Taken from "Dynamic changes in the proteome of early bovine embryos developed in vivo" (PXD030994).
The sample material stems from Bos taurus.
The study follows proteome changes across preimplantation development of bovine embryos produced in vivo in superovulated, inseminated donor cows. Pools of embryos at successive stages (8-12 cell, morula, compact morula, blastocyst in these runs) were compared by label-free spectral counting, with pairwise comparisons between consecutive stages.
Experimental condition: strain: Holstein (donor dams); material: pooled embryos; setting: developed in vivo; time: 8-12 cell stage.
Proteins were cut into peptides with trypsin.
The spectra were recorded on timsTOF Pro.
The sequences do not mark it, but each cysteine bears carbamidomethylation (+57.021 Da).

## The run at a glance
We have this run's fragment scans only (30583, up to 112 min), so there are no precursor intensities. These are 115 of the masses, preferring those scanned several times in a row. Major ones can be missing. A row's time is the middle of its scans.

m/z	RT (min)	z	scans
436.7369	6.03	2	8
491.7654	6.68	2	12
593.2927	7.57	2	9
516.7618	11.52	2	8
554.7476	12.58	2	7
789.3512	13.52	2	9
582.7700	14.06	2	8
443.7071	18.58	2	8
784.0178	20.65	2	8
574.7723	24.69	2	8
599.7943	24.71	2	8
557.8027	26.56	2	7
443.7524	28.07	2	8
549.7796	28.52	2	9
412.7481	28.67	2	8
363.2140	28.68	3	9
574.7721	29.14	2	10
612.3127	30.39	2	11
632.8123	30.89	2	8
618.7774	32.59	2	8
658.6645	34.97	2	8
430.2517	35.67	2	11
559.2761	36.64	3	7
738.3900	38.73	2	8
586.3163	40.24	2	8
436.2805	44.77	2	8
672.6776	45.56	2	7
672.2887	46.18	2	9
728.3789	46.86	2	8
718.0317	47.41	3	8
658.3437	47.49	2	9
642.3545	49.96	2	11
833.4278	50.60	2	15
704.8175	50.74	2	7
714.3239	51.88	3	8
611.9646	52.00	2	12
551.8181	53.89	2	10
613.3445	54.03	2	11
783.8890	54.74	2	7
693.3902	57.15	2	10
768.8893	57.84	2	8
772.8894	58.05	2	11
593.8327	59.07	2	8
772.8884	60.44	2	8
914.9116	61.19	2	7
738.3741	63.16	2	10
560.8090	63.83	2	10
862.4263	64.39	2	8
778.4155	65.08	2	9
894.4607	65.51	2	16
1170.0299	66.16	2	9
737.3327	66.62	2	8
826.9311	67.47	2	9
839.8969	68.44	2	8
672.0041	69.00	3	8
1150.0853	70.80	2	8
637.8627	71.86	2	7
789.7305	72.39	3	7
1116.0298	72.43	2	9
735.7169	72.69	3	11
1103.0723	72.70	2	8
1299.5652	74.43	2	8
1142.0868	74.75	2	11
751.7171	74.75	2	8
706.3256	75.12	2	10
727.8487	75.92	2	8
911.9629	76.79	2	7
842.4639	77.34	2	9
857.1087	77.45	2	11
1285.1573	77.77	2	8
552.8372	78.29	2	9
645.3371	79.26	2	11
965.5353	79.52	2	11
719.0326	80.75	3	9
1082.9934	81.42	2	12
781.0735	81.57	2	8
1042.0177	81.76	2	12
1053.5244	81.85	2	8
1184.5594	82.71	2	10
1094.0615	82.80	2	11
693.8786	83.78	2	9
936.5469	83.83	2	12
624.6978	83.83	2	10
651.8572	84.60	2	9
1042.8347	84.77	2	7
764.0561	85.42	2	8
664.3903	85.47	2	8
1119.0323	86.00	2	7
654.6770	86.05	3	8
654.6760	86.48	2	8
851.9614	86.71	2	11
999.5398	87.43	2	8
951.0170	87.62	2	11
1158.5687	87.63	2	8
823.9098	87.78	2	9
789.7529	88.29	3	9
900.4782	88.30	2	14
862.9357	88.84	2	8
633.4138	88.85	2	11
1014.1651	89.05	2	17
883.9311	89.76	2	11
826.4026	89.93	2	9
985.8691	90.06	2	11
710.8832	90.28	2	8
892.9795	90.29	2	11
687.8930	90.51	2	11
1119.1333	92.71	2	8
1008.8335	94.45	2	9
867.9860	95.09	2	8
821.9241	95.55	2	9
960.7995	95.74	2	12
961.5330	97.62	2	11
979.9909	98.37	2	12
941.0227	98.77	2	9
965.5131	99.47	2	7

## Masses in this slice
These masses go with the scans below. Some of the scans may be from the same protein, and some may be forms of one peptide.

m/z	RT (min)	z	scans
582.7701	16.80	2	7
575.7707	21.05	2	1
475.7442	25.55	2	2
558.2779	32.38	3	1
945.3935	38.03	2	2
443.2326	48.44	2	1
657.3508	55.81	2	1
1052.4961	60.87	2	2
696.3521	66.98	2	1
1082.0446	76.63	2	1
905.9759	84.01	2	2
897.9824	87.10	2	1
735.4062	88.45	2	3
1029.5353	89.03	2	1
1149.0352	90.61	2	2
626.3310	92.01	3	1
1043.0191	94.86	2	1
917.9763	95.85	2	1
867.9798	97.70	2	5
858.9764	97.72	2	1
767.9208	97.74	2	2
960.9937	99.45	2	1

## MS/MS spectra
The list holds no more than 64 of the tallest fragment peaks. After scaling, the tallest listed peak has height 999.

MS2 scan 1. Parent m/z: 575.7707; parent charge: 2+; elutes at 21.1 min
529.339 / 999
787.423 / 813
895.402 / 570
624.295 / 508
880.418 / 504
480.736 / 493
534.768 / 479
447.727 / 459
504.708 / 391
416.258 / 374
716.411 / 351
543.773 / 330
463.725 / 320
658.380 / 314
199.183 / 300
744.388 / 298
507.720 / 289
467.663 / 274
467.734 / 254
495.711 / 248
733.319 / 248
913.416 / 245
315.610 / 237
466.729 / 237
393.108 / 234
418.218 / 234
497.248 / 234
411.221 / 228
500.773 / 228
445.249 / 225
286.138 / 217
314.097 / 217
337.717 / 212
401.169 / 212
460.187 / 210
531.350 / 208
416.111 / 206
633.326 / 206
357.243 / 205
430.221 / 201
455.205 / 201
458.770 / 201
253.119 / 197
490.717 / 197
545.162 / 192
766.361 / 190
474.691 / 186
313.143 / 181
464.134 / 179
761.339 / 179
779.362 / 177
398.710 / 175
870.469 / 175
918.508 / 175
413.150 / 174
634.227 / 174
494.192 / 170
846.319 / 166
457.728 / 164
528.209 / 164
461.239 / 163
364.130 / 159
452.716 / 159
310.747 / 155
Proposed peptides: {"TDM[Oxidation]EEIIQR": "high, 99%"}
Protein: Polyadenylate-binding protein-interacting protein 1 (PAIP1, A5PKG2)
Peak assignments: 529.34 y4, 787.42 y6, 416.26 y3, 543.77 p-CH4SO²⁺, 658.38 y5, 467.73 y7²⁺

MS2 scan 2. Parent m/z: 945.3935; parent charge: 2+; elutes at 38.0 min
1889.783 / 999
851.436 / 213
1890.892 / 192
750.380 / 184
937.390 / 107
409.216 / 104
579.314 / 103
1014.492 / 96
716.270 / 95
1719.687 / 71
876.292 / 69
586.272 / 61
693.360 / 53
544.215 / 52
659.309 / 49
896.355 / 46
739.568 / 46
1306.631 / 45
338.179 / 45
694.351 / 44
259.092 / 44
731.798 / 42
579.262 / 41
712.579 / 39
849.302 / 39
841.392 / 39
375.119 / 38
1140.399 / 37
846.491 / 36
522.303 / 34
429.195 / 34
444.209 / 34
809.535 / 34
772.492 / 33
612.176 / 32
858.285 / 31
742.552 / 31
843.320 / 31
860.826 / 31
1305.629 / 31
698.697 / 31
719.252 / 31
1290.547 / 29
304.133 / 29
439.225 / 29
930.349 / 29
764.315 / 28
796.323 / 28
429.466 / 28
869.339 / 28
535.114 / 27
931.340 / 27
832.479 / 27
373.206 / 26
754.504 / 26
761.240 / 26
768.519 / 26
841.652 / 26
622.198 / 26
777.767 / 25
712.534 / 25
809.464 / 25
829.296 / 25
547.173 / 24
Proposed peptides: {"VAEEDGDCYTGNGLAYR": "high, 99%"}
Protein: Tissue-type plasminogen activator (PLAT, Q28198)
Peak assignments: 1889.78 p, 851.44 y8, 750.38 y7, 409.22 y3, 579.31 y5, 1014.49 y9, 716.27 b7, 1719.69 y15, 876.29 b8, 693.36 y6, 544.22 b5, 338.18 y2, 579.26 y10-NH3²⁺, 1140.40 b10, 522.30 y4, 429.20 b4, 858.29 b8-H2O

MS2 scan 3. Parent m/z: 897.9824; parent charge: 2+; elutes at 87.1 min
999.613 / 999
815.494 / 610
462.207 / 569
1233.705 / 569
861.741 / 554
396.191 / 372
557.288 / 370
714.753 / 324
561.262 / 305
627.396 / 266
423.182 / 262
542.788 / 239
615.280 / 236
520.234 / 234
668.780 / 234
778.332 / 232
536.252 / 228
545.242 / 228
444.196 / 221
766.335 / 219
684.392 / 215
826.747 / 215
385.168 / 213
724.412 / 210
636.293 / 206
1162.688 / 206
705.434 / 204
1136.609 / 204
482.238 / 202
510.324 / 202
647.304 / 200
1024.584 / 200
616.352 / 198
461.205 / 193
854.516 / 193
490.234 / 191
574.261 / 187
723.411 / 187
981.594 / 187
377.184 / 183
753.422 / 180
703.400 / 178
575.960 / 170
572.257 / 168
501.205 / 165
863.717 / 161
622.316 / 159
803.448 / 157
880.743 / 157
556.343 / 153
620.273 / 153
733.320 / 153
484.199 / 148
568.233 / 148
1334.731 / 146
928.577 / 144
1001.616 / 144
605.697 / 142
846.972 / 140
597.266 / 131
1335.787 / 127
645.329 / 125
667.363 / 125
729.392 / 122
Proposed peptides: {"MVETTAYALLTNLNLK": "fairly high, 90%"}
Protein: Complement C5 (C5, F1MY85)
Peak assignments: 999.61 y9, 815.49 y7, 1233.71 y11, 615.28 b6-H2O, 778.33 b7-H2O, 684.39 y6-H2O, 1162.69 y10, 461.21 b4, 981.59 y9-H2O, 928.58 y8

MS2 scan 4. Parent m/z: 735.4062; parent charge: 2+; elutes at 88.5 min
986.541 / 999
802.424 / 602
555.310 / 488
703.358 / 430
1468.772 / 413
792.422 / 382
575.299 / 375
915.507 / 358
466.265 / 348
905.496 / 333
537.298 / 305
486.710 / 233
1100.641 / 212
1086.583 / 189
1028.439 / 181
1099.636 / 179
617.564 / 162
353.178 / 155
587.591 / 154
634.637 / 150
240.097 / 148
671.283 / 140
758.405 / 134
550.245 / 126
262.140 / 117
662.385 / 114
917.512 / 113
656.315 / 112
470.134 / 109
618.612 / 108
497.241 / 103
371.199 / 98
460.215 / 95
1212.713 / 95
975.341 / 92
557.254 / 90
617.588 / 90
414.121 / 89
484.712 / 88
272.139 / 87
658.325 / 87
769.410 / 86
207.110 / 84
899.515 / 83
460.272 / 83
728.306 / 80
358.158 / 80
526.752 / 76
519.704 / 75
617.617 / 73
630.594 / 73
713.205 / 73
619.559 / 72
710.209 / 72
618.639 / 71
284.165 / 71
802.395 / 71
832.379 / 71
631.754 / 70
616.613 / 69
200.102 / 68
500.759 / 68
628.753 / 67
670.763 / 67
Proposed peptides: {"EQLLALVQDVVDK": "high, 99%"}
Protein: GTPase, IMAP family member 4 (GIMAP4, A0AAF6DMA5)
Peak assignments: 986.54 y9, 802.42 y7, 555.31 b5, 703.36 y6, 575.30 y5, 915.51 y8, 466.27 b4-H2O, 537.30 b5-H2O, 1100.64 y10 13C, 1099.64 y10, 353.18 b3-H2O, 240.10 b2-H2O, 262.14 y2, 662.39 y12-NH3²⁺, 1212.71 y11, 460.27 y4

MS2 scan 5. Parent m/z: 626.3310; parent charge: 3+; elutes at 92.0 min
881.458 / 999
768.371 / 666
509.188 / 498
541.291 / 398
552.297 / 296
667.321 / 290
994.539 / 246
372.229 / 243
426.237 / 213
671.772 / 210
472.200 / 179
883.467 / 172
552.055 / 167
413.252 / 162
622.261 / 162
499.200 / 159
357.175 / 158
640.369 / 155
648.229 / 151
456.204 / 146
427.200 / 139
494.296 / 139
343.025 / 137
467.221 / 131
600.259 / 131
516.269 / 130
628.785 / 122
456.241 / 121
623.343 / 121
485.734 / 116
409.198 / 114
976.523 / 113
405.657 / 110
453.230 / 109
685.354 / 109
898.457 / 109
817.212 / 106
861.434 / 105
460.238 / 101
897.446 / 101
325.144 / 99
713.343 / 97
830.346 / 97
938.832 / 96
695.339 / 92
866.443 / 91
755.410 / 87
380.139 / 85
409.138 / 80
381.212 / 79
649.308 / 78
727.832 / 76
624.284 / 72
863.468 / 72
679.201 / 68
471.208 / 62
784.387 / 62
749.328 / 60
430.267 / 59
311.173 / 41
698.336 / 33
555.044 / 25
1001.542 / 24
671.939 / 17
Proposed peptides: {"ALVEQVDQLLTDYEIK": "fairly high, 90%"}
Protein: Complement C5 (C5, F1MY85)
Peak assignments: 881.46 y7, 768.37 y6, 509.19 TDYE internal, 541.29 b5, 552.30 y4, 667.32 y5, 994.54 y8, 472.20 EQVD internal, 883.47 b8, 357.18 VEQ internal, 640.37 b6, 456.24 VEQV internal, 623.34 b6-NH3, 976.52 y8-H2O, 866.44 b8-NH3, 380.14 TDY internal, 649.31 y5-H2O

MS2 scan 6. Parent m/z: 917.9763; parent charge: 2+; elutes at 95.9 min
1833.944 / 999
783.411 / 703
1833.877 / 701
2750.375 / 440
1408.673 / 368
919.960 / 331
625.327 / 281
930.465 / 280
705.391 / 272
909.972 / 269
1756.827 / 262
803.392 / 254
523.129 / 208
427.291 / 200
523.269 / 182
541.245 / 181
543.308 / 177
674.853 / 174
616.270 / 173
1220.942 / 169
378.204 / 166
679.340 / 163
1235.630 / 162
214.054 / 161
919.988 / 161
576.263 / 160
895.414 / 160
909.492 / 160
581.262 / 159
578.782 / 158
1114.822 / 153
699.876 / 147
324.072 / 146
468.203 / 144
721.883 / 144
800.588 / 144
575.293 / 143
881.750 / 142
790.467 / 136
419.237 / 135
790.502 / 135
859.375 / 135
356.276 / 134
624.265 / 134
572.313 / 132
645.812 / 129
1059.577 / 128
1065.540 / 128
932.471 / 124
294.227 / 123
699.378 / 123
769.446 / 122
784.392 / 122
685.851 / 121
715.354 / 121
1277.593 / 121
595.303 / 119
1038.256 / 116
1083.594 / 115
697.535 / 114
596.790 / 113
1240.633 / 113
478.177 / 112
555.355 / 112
Proposed peptides: {"LVLTYDSLFGTMVTFK": "fairly high, 90%"}
Protein: V-type proton ATPase subunit S1 (ATP6AP1, P40682)
Peak assignments: 783.41 y7, 1408.67 y12, 625.33 y5, 930.47 y8, 705.39 b6, 803.39 y14-NH3²⁺, 427.29 b4, 378.20 y3-NH3

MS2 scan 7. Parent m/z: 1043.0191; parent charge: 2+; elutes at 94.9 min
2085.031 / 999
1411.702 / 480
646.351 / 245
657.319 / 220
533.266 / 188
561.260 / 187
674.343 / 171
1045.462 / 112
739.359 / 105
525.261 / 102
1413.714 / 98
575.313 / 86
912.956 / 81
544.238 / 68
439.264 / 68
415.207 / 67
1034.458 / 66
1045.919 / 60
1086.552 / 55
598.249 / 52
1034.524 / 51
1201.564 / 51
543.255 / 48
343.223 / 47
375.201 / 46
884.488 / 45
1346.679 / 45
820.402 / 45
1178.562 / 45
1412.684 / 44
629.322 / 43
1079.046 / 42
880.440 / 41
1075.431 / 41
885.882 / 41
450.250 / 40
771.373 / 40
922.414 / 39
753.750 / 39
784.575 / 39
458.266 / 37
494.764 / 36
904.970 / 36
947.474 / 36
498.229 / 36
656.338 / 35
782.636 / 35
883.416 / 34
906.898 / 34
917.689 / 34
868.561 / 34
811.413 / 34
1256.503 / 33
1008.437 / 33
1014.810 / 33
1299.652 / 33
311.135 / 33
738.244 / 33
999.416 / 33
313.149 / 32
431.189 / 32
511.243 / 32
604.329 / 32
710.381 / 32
Proposed peptides: {"FLNGELPLDSFIDVYQSK": "fairly high, 90%"}
Protein: VPS37B subunit of ESCRT-I (VPS37B, A0A3Q1NLW9)
Peak assignments: 2085.03 p, 1411.70 y12, 646.35 a6, 657.32 b6-NH3, 533.27 a5, 561.26 b5, 674.34 b6, 739.36 y6, 525.26 y4, 912.96 y16²⁺, 544.24 b5-NH3, 1086.55 b10, 1034.52 p-NH3²⁺, 1201.56 y10, 543.26 b5-H2O, 375.20 b3, 884.49 b8, 1346.68 b12, 656.34 b6-H2O

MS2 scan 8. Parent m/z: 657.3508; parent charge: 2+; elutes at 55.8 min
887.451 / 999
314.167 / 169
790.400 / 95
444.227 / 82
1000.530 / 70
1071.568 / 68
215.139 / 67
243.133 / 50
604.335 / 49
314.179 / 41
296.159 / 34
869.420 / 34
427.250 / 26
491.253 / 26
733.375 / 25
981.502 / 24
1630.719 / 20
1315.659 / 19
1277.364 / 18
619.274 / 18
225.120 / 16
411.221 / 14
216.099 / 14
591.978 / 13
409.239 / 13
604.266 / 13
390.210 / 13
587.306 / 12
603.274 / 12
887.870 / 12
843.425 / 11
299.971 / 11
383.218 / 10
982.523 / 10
Proposed peptides: {"ELALPGELTQSR": "high, 99%"}
Protein: Vacuolar protein sorting-associated protein 26A (VPS26A, Q0VD53)
Peak assignments: 887.45 y8, 314.17 b3, 790.40 y7, 444.23 y8²⁺, 1000.53 y9, 1071.57 y10, 215.14 a2, 243.13 b2, 604.34 y5, 296.16 b3-H2O, 427.25 b4, 491.25 y4, 733.38 y6, 225.12 b2-H2O, 409.24 b4-H2O, 390.21 y3, 587.31 y5-NH3, 982.52 y9-H2O

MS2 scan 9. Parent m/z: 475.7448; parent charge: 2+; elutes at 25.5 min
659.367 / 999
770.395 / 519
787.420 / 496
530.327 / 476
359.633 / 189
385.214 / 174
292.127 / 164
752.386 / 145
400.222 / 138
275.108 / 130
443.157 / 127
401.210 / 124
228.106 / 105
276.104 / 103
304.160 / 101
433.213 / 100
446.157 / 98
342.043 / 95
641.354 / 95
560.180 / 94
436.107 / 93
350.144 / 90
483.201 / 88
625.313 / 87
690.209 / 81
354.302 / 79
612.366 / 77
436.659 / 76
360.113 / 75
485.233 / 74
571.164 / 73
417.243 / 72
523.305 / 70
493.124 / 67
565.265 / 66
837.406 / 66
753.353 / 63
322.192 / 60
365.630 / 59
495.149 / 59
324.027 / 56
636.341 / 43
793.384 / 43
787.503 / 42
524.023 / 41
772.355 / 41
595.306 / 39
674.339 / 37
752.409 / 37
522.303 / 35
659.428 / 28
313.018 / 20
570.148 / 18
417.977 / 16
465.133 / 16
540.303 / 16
Proposed peptides: {"YQELLER": "high, 99%"}
Protein: Polyadenylate-binding protein-interacting protein 1 (PAIP1, A5PKG2)
Peak assignments: 659.37 y5, 770.40 y6-NH3, 787.42 y6, 530.33 y4, 385.21 y6-H2O²⁺, 292.13 b2, 400.22 y3-NH3, 304.16 y2, 641.35 y5-H2O, 417.24 y3

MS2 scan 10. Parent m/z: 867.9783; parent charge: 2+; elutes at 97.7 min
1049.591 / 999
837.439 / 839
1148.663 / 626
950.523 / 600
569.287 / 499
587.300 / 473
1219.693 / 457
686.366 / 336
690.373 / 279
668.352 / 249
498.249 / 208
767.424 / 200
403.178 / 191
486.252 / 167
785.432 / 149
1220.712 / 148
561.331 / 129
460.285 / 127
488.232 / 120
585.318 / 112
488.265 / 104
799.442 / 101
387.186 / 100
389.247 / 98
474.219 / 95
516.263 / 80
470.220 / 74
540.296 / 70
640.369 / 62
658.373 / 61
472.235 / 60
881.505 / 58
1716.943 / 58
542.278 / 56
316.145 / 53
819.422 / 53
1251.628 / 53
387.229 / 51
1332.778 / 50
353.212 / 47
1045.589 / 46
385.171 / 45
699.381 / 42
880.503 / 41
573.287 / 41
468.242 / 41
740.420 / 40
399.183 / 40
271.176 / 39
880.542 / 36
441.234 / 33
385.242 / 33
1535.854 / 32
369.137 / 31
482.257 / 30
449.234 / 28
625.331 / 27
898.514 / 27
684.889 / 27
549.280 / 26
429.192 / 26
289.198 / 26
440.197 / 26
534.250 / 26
Proposed peptides: {"TVSDLAVVLFETATLR": "high, 99%"}
Protein: Endoplasmin (HSP90B1, Q95M18)
Peak assignments: 1049.59 y9, 837.44 y7, 1148.66 y10, 950.52 y8, 569.29 b6-H2O, 587.30 b6, 1219.69 y11, 686.37 b7, 690.37 y6, 668.35 b7-H2O, 498.25 b5-H2O, 767.42 b8-H2O, 403.18 b4, 785.43 b8, 561.33 y5, 460.29 y4, 488.27 a5, 387.19 SDLA internal, 389.25 y3, 516.26 b5, 658.37 y12-NH3²⁺, 316.15 SDL internal, 819.42 y7-H2O, 1332.78 y12, 1045.59 b10, 385.17 b4-H2O, 880.50 b9-H2O, 271.18 y2-NH3, 898.51 b9

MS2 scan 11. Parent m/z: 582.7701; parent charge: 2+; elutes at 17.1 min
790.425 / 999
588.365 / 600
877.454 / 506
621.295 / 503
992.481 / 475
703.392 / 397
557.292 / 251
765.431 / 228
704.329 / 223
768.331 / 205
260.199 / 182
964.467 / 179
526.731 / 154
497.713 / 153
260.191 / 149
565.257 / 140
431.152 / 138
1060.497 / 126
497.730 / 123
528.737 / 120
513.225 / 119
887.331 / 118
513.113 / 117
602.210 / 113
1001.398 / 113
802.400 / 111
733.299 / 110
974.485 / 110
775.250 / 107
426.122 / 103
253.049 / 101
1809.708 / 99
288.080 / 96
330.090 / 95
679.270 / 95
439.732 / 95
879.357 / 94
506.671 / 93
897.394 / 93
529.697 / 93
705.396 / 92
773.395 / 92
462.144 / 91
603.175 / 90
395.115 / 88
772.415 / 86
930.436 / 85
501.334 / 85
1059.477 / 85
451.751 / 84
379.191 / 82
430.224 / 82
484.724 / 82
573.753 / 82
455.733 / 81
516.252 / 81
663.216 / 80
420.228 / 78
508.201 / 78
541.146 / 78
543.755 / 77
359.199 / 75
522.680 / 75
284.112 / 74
Proposed peptides: {"DGDSSDSQIIK": "high, 99%"}
Protein: Inactive serine protease PAMR1 (PAMR1, Q5E9P5)
Peak assignments: 790.43 y7, 588.37 y5, 877.45 y8, 992.48 y9, 703.39 y6, 887.33 b9-H2O, 1001.40 b10-NH3, 288.08 b3, 773.40 y7-NH3, 462.14 b5, 772.42 y7-H2O, 501.33 y4, 430.22 y8-H2O²⁺, 516.25 y10-H2O²⁺

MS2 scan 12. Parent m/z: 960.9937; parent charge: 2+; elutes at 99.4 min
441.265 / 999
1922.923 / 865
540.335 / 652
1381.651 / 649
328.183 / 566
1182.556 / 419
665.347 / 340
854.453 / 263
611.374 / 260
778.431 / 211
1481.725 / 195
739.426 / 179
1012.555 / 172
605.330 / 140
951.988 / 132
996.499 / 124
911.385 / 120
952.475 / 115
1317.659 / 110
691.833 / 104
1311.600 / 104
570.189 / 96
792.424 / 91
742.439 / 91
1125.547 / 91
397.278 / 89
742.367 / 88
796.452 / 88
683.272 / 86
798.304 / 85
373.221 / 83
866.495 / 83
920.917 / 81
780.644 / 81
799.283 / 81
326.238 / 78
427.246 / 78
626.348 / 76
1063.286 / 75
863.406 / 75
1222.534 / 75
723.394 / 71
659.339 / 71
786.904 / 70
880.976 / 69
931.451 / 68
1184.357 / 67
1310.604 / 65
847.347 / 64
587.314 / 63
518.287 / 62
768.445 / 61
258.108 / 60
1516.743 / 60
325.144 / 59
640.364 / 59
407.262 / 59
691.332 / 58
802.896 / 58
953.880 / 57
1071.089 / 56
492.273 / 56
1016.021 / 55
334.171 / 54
Proposed peptides: {"DVLLVAQGEM[Oxidation]ALEEFLK": "high, 99%"}
Protein: Cytoplasmic dynein 1 heavy chain 1 (DYNC1H1, E1BDX8)
Peak assignments: 441.27 b4, 540.34 b5, 1381.65 y12, 328.18 b3, 1182.56 y10, 665.35 y5, 611.37 b6, 778.43 y6, 739.43 b7, 951.99 p-H2O²⁺, 996.50 y8, 952.48 p-NH3²⁺, 1317.66 y12-CH4SO, 1311.60 y11 13C, 1125.55 y9, 397.28 LLVA internal, 796.45 b8, 1310.60 y11, 518.29 y4-H2O, 407.26 y3, 691.33 y12²⁺

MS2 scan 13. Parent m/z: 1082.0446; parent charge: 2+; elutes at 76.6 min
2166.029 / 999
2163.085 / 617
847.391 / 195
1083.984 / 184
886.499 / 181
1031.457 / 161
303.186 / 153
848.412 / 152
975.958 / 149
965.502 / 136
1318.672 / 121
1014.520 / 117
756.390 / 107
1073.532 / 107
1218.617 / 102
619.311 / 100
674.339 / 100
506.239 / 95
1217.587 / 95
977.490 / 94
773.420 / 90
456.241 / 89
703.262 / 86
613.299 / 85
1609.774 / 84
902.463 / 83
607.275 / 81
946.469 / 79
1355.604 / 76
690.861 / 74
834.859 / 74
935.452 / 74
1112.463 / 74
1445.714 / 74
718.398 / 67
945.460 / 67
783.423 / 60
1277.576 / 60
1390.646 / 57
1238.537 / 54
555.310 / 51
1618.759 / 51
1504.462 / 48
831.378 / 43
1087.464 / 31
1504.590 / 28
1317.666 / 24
Proposed peptides: {"LVNEVYEVDDTIQTLQQR": "fairly high, 90%"}
Protein: Tektin-3 (TEKT3, A6H782)
Peak assignments: 886.50 y7, 975.96 y16²⁺, 756.39 y6-NH3, 1073.53 p-NH3²⁺, 1217.59 y10, 773.42 y6, 456.24 b4, 946.47 b8, 1445.71 y12, 1277.58 b11, 1390.65 b12, 555.31 b5

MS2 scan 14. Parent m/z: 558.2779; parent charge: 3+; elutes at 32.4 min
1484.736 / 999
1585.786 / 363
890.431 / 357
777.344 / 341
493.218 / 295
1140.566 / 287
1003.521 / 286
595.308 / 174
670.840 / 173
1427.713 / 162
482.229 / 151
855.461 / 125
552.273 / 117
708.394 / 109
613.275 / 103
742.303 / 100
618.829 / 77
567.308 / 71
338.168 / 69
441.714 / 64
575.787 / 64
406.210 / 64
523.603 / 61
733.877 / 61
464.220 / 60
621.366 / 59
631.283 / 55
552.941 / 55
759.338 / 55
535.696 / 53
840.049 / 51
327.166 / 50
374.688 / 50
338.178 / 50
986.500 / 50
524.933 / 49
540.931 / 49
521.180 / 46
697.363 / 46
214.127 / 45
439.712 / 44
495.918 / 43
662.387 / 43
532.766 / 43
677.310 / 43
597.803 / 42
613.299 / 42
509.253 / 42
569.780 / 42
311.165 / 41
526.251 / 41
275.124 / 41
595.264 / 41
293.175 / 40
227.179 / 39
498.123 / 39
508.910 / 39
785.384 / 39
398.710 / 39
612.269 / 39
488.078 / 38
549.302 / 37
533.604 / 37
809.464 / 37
Proposed peptides: {"STGSSLHILFHSDGSK": "high, 99%"}
Protein: Inactive serine protease PAMR1 (PAMR1, Q5E9P5)
Peak assignments: 1484.74 y14, 1585.79 y15, 890.43 y8, 777.34 y7, 493.22 y5, 1140.57 y10, 1003.52 y9, 670.84 y12²⁺, 1427.71 y13, 552.27 p-H2O³⁺, 733.88 y14-H2O²⁺, 759.34 y7-H2O, 338.18 SLH internal, 986.50 y9-NH3, 612.27 y6-H2O

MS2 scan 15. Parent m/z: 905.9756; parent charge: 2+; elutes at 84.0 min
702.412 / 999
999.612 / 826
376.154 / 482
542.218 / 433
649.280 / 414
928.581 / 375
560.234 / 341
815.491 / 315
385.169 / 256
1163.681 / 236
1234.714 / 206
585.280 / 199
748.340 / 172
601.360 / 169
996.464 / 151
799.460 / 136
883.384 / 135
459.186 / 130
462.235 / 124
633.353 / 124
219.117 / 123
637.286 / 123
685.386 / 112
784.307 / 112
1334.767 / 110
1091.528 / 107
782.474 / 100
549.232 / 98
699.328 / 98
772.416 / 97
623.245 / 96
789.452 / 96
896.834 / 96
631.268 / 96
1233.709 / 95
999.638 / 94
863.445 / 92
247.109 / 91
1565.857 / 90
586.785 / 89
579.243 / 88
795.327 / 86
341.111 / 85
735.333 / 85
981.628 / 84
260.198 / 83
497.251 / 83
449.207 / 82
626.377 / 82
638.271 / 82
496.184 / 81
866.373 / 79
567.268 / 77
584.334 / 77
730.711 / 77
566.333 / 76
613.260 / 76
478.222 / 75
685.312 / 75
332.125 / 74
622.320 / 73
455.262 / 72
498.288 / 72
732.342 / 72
Against scan 3, the neutral mass is about 15.99 Da heavier. Recurring here: scan 3's y7, y8, y9 and y11.
Proposed peptides: {"M[Oxidation]VETTAYALLTNLNLK": "high, 99%"}
Protein: Complement C5 (C5, F1MY85)
Peak assignments: 702.41 y6, 999.61 y9, 376.15 b3, 649.28 b6, 928.58 y8, 560.23 b5-H2O, 815.49 y7, 585.28 b6-CH4SO, 601.36 y5, 996.46 b9, 883.38 b8, 459.19 b4-H2O, 219.12 a2, 685.39 y6-NH3, 1334.77 y12, 1091.53 b10-H2O, 631.27 b6-H2O, 1233.71 y11, 247.11 b2, 260.20 y2, 584.33 y5-NH3

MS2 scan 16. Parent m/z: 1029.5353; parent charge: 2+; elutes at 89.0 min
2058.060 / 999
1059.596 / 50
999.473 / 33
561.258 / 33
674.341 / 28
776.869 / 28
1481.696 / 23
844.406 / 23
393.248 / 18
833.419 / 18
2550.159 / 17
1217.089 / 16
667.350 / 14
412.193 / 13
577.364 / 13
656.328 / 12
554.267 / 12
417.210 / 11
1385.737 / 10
Proposed peptides: {"GGLFADITSHPWQAAIFVK": "fairly high, 90%"}
Protein: Tissue-type plasminogen activator (PLAT, Q28198)
Peak assignments: 2058.06 p, 1059.60 y9, 999.47 b10, 561.26 b6, 674.34 b7, 776.87 b15²⁺, 1481.70 b14, 844.41 b9-H2O, 393.25 y3, 833.42 b16²⁺, 667.35 PWQAAI internal, 412.19 PWQ internal, 577.36 y5, 656.33 b7-H2O, 554.27 PWQAA internal

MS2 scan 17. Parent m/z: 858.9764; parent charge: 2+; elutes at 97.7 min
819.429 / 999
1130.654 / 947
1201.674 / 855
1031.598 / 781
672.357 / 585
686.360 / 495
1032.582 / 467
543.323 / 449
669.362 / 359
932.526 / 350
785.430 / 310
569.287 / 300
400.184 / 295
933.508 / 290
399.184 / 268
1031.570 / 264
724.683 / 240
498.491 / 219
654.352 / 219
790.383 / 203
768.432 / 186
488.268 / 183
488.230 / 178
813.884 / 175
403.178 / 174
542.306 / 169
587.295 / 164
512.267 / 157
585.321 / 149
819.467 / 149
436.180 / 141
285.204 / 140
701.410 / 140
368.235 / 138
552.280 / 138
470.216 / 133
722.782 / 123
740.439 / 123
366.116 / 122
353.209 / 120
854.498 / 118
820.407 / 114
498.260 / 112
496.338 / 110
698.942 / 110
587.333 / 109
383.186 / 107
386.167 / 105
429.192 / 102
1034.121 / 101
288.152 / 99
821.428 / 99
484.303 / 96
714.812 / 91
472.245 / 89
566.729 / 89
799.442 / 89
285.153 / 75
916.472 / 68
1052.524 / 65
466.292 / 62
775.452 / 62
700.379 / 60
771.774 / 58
Proposed peptides: {"TVSDLAVVLFET[Dehydrated]ATLR": "low, 45%", "TVSDLAVVLFETAT[Dehydrated]LR": "low, 45%"}
Protein: Endoplasmin (HSP90B1, Q95M18)
Peak assignments under the best match: 819.43 y7, 1130.65 y10, 1201.67 y11, 1031.60 y9, 672.36 y6, 686.36 b7, 543.32 y5, 932.53 y8, 785.43 b8, 569.29 b6-H2O, 654.35 y6-H2O, 403.18 b4, 587.30 b6, 498.26 b5-H2O, 288.15 b3, 799.44 y15-H2O²⁺

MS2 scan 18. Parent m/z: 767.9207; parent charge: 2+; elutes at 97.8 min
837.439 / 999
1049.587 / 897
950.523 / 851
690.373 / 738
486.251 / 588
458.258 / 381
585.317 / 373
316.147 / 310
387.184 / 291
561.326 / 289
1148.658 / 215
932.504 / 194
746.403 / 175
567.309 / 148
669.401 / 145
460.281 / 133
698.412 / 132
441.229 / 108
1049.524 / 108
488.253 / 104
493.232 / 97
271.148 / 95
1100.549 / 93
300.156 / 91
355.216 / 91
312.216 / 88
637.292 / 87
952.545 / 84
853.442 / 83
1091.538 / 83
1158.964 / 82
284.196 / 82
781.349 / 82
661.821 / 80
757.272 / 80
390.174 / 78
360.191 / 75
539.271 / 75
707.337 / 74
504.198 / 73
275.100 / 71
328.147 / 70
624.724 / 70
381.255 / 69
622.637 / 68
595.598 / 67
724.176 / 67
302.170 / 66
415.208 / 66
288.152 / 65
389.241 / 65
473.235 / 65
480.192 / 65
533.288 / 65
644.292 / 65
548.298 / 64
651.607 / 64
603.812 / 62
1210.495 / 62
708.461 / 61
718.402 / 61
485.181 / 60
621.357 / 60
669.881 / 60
Relative to scan 10, the neutral mass is about 200.12 Da lighter. Recurring here: scan 10's y4, y5, y6, y7, y8, y9 and y10. Moved by the same mass: that scan's b5 to 316.15 (b3 here), b6 to 387.18 (b4 here), b7 to 486.25 (b5 here), b8 to 585.32 (b6 here).
Proposed peptides: {"SDLAVVLFETATLR": "high, 99%"}
Protein: Endoplasmin (HSP90B1, Q95M18)
Peak assignments: 837.44 y7, 1049.59 y9, 950.52 y8, 690.37 y6, 486.25 b5, 458.26 a5, 585.32 b6, 316.15 b3, 387.18 b4, 561.33 y5, 1148.66 y10, 932.50 y8-H2O, 567.31 b6-H2O, 460.28 y4, 284.20 LAV internal, 288.15 a3

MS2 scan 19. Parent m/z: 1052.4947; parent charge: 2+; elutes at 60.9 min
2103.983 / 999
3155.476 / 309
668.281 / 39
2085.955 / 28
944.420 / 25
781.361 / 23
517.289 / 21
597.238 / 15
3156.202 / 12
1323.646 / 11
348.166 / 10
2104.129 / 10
Proposed peptides: {"HIDCAAIYGNETEIGEALK": "fairly high, 90%"}
Protein: Aldo-keto reductase family 1 member A1 (AKR1A1, Q3ZCJ2)
Peak assignments: 2103.98 p, 668.28 b6, 944.42 b8, 781.36 b7, 517.29 y5, 597.24 b5, 1323.65 y12, 348.17 b3-H2O

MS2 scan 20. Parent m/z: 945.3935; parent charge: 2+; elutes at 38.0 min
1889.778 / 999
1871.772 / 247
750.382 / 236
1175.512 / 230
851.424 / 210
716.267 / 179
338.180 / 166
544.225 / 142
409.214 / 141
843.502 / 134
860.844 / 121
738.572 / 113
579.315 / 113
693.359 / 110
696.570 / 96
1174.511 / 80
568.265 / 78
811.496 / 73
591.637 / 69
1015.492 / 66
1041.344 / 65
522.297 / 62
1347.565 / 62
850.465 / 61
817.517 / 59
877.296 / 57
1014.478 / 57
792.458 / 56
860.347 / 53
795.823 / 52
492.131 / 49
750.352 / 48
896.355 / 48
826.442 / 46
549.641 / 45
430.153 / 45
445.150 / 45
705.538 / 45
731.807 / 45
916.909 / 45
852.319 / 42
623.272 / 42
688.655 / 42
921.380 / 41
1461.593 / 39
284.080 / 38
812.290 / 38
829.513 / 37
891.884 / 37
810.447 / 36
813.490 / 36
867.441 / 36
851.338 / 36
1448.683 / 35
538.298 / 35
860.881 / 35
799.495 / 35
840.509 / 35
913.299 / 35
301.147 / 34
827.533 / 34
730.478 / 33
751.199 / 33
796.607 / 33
Same precursor as scan 2 and at about the same time. The peaks in common include scan 2's y2, y3, y4, y5, y6, y7, y8 and y9.
Proposed peptides: {"VAEEDGDCYTGNGLAYR": "high, 99%"}
Protein: Tissue-type plasminogen activator (PLAT, Q28198)
Peak assignments: 1889.78 p, 750.38 y7, 851.42 y8, 716.27 b7, 338.18 y2, 544.23 b5, 409.21 y3, 579.32 y5, 693.36 y6, 1174.51 y10, 522.30 y4, 1014.48 y9, 860.35 y15²⁺, 795.82 y14²⁺, 445.15 AEED internal, 1461.59 y13, 851.34 y15-H2O²⁺

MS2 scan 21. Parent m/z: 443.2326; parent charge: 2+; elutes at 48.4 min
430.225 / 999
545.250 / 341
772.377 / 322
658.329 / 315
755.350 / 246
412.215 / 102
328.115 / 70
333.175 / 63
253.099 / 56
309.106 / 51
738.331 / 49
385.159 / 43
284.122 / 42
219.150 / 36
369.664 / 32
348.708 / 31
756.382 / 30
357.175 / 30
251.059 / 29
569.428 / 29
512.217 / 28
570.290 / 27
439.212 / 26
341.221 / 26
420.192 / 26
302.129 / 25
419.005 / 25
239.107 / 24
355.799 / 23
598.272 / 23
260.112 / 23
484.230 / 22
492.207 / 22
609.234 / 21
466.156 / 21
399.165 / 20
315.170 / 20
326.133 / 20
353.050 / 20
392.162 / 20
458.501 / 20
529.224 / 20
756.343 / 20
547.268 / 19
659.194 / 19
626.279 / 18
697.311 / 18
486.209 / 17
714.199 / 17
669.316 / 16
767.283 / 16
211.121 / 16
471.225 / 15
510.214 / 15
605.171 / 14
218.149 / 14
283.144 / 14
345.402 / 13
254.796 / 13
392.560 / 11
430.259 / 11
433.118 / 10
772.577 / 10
Proposed peptides: {"LNIDPDAK": "high, 99%"}
Protein: Endoplasmin (HSP90B1, Q95M18)
Peak assignments: 430.23 y4, 545.25 y5, 772.38 y7, 658.33 y6, 755.35 y7-NH3, 412.22 y4-H2O, 333.18 y3, 284.12 PDA internal, 439.21 b4-NH3, 341.22 b3, 315.17 y3-H2O, 218.15 y2

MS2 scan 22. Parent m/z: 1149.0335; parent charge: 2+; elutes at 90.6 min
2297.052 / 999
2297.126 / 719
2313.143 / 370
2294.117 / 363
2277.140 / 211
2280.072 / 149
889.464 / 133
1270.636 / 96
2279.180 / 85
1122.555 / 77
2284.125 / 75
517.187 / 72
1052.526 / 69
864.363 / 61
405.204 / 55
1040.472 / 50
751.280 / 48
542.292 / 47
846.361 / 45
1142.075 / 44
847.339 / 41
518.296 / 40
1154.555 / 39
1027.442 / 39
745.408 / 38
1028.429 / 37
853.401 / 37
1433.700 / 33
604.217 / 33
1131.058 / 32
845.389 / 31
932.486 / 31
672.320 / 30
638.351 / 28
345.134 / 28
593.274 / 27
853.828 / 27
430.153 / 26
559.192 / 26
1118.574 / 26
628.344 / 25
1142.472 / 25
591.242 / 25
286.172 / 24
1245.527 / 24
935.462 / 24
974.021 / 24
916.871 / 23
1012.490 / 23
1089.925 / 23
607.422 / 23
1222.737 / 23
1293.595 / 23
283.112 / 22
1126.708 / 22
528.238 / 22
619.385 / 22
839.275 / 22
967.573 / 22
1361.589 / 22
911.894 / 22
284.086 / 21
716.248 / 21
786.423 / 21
Proposed peptides: {"SQDGESFLYFAYGSNLLTER": "high, 99%"}
Protein: Gamma-glutamylcyclotransferase (GGCT, Q32LE4)
Peak assignments: 2297.05 p, 889.46 y8, 1270.64 y11, 517.19 b5, 1052.53 y9, 864.36 b8, 405.20 y3, 751.28 b7, 846.36 b8-H2O, 847.34 b8-NH3, 518.30 y4, 1027.44 b9, 745.41 y6, 1433.70 y12, 604.22 b6, 1245.53 b11

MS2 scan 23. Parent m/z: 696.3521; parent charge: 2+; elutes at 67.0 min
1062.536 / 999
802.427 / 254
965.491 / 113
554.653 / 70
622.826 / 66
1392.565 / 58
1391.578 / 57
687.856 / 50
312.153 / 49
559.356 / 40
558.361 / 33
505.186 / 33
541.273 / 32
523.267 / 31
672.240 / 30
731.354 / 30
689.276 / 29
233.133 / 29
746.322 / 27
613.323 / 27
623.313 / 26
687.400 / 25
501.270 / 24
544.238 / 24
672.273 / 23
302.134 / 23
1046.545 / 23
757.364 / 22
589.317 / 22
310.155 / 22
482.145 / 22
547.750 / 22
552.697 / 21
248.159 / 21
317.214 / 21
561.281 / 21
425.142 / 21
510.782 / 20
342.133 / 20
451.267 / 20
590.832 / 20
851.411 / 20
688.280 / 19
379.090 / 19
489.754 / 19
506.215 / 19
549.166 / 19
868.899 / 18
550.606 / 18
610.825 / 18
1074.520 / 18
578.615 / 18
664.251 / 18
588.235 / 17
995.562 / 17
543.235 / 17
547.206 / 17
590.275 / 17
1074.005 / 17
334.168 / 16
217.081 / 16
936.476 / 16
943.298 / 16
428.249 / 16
Proposed peptides: {"DTLPYDELQGLK": "high, 99%"}
Protein: Serine/threonine-protein kinase Nek9 (NEK9, F1MM88)
Peak assignments: 1062.54 y9, 802.43 y7, 965.49 y8, 312.15 b3-H2O, 558.36 y5, 523.27 y9-NH3²⁺, 687.40 y6, 317.21 y3, 590.28 b5, 217.08 b2, 428.25 y4-NH3

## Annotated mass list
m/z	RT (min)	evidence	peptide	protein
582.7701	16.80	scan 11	DGDSSDSQIIK	PAMR1
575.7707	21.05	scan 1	TDM[Oxidation]EEIIQR	PAIP1
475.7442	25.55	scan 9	YQELLER	PAIP1
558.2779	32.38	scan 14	STGSSLHILFHSDGSK	PAMR1
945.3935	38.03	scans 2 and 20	VAEEDGDCYTGNGLAYR	PLAT
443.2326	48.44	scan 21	LNIDPDAK	HSP90B1
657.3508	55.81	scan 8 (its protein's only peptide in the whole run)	ELALPGELTQSR	VPS26A (rests on one peptide)
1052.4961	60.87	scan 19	HIDCAAIYGNETEIGEALK	AKR1A1
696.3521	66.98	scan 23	DTLPYDELQGLK	NEK9
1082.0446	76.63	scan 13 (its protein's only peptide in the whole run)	LVNEVYEVDDTIQTLQQR	TEKT3 (rests on one peptide)
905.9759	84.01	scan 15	M[Oxidation]VETTAYALLTNLNLK	Complement C5 (F1MY85)
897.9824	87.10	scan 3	MVETTAYALLTNLNLK	Complement C5 (F1MY85)
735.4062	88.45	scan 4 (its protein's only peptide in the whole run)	EQLLALVQDVVDK	GIMAP4 (rests on one peptide)
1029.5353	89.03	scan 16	GGLFADITSHPWQAAIFVK	PLAT
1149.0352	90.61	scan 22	SQDGESFLYFAYGSNLLTER	GGCT
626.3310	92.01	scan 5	ALVEQVDQLLTDYEIK	Complement C5 (F1MY85)
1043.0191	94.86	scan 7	FLNGELPLDSFIDVYQSK	VPS37B
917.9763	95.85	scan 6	LVLTYDSLFGTMVTFK	ATP6AP1
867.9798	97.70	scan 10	TVSDLAVVLFETATLR	HSP90B1
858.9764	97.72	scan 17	TVSDLAVVLFET[Dehydrated]ATLR (site uncertain)	HSP90B1
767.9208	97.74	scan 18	SDLAVVLFETATLR	HSP90B1
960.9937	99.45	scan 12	DVLLVAQGEM[Oxidation]ALEEFLK	DYNC1H1

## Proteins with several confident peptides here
- Scans 1 and 9: 2 peptides of Polyadenylate-binding protein-interacting protein 1 (PAIP1, A5PKG2). These scans cover residues 261-269 and 344-350 of its 400 residues.
- Scans 2, 16 and 20: 2 peptides of Tissue-type plasminogen activator (PLAT, Q28198). These scans cover residues 212-228 and 317-335 of its 566 residues.
- Scans 3, 5 and 15: 2 peptides of Complement C5 (C5, F1MY85). These scans cover residues 1247-1262 and 1439-1454 of its 1677 residues.
- Scans 10, 17, 18 and 21: 3 peptides of Endoplasmin (HSP90B1, Q95M18). These scans cover residues 709-724 and 747-754 of its 804 residues.
- Scans 11 and 14: 2 peptides of Inactive serine protease PAMR1 (PAMR1, Q5E9P5). These scans cover residues 186-196 and 209-224 of its 720 residues.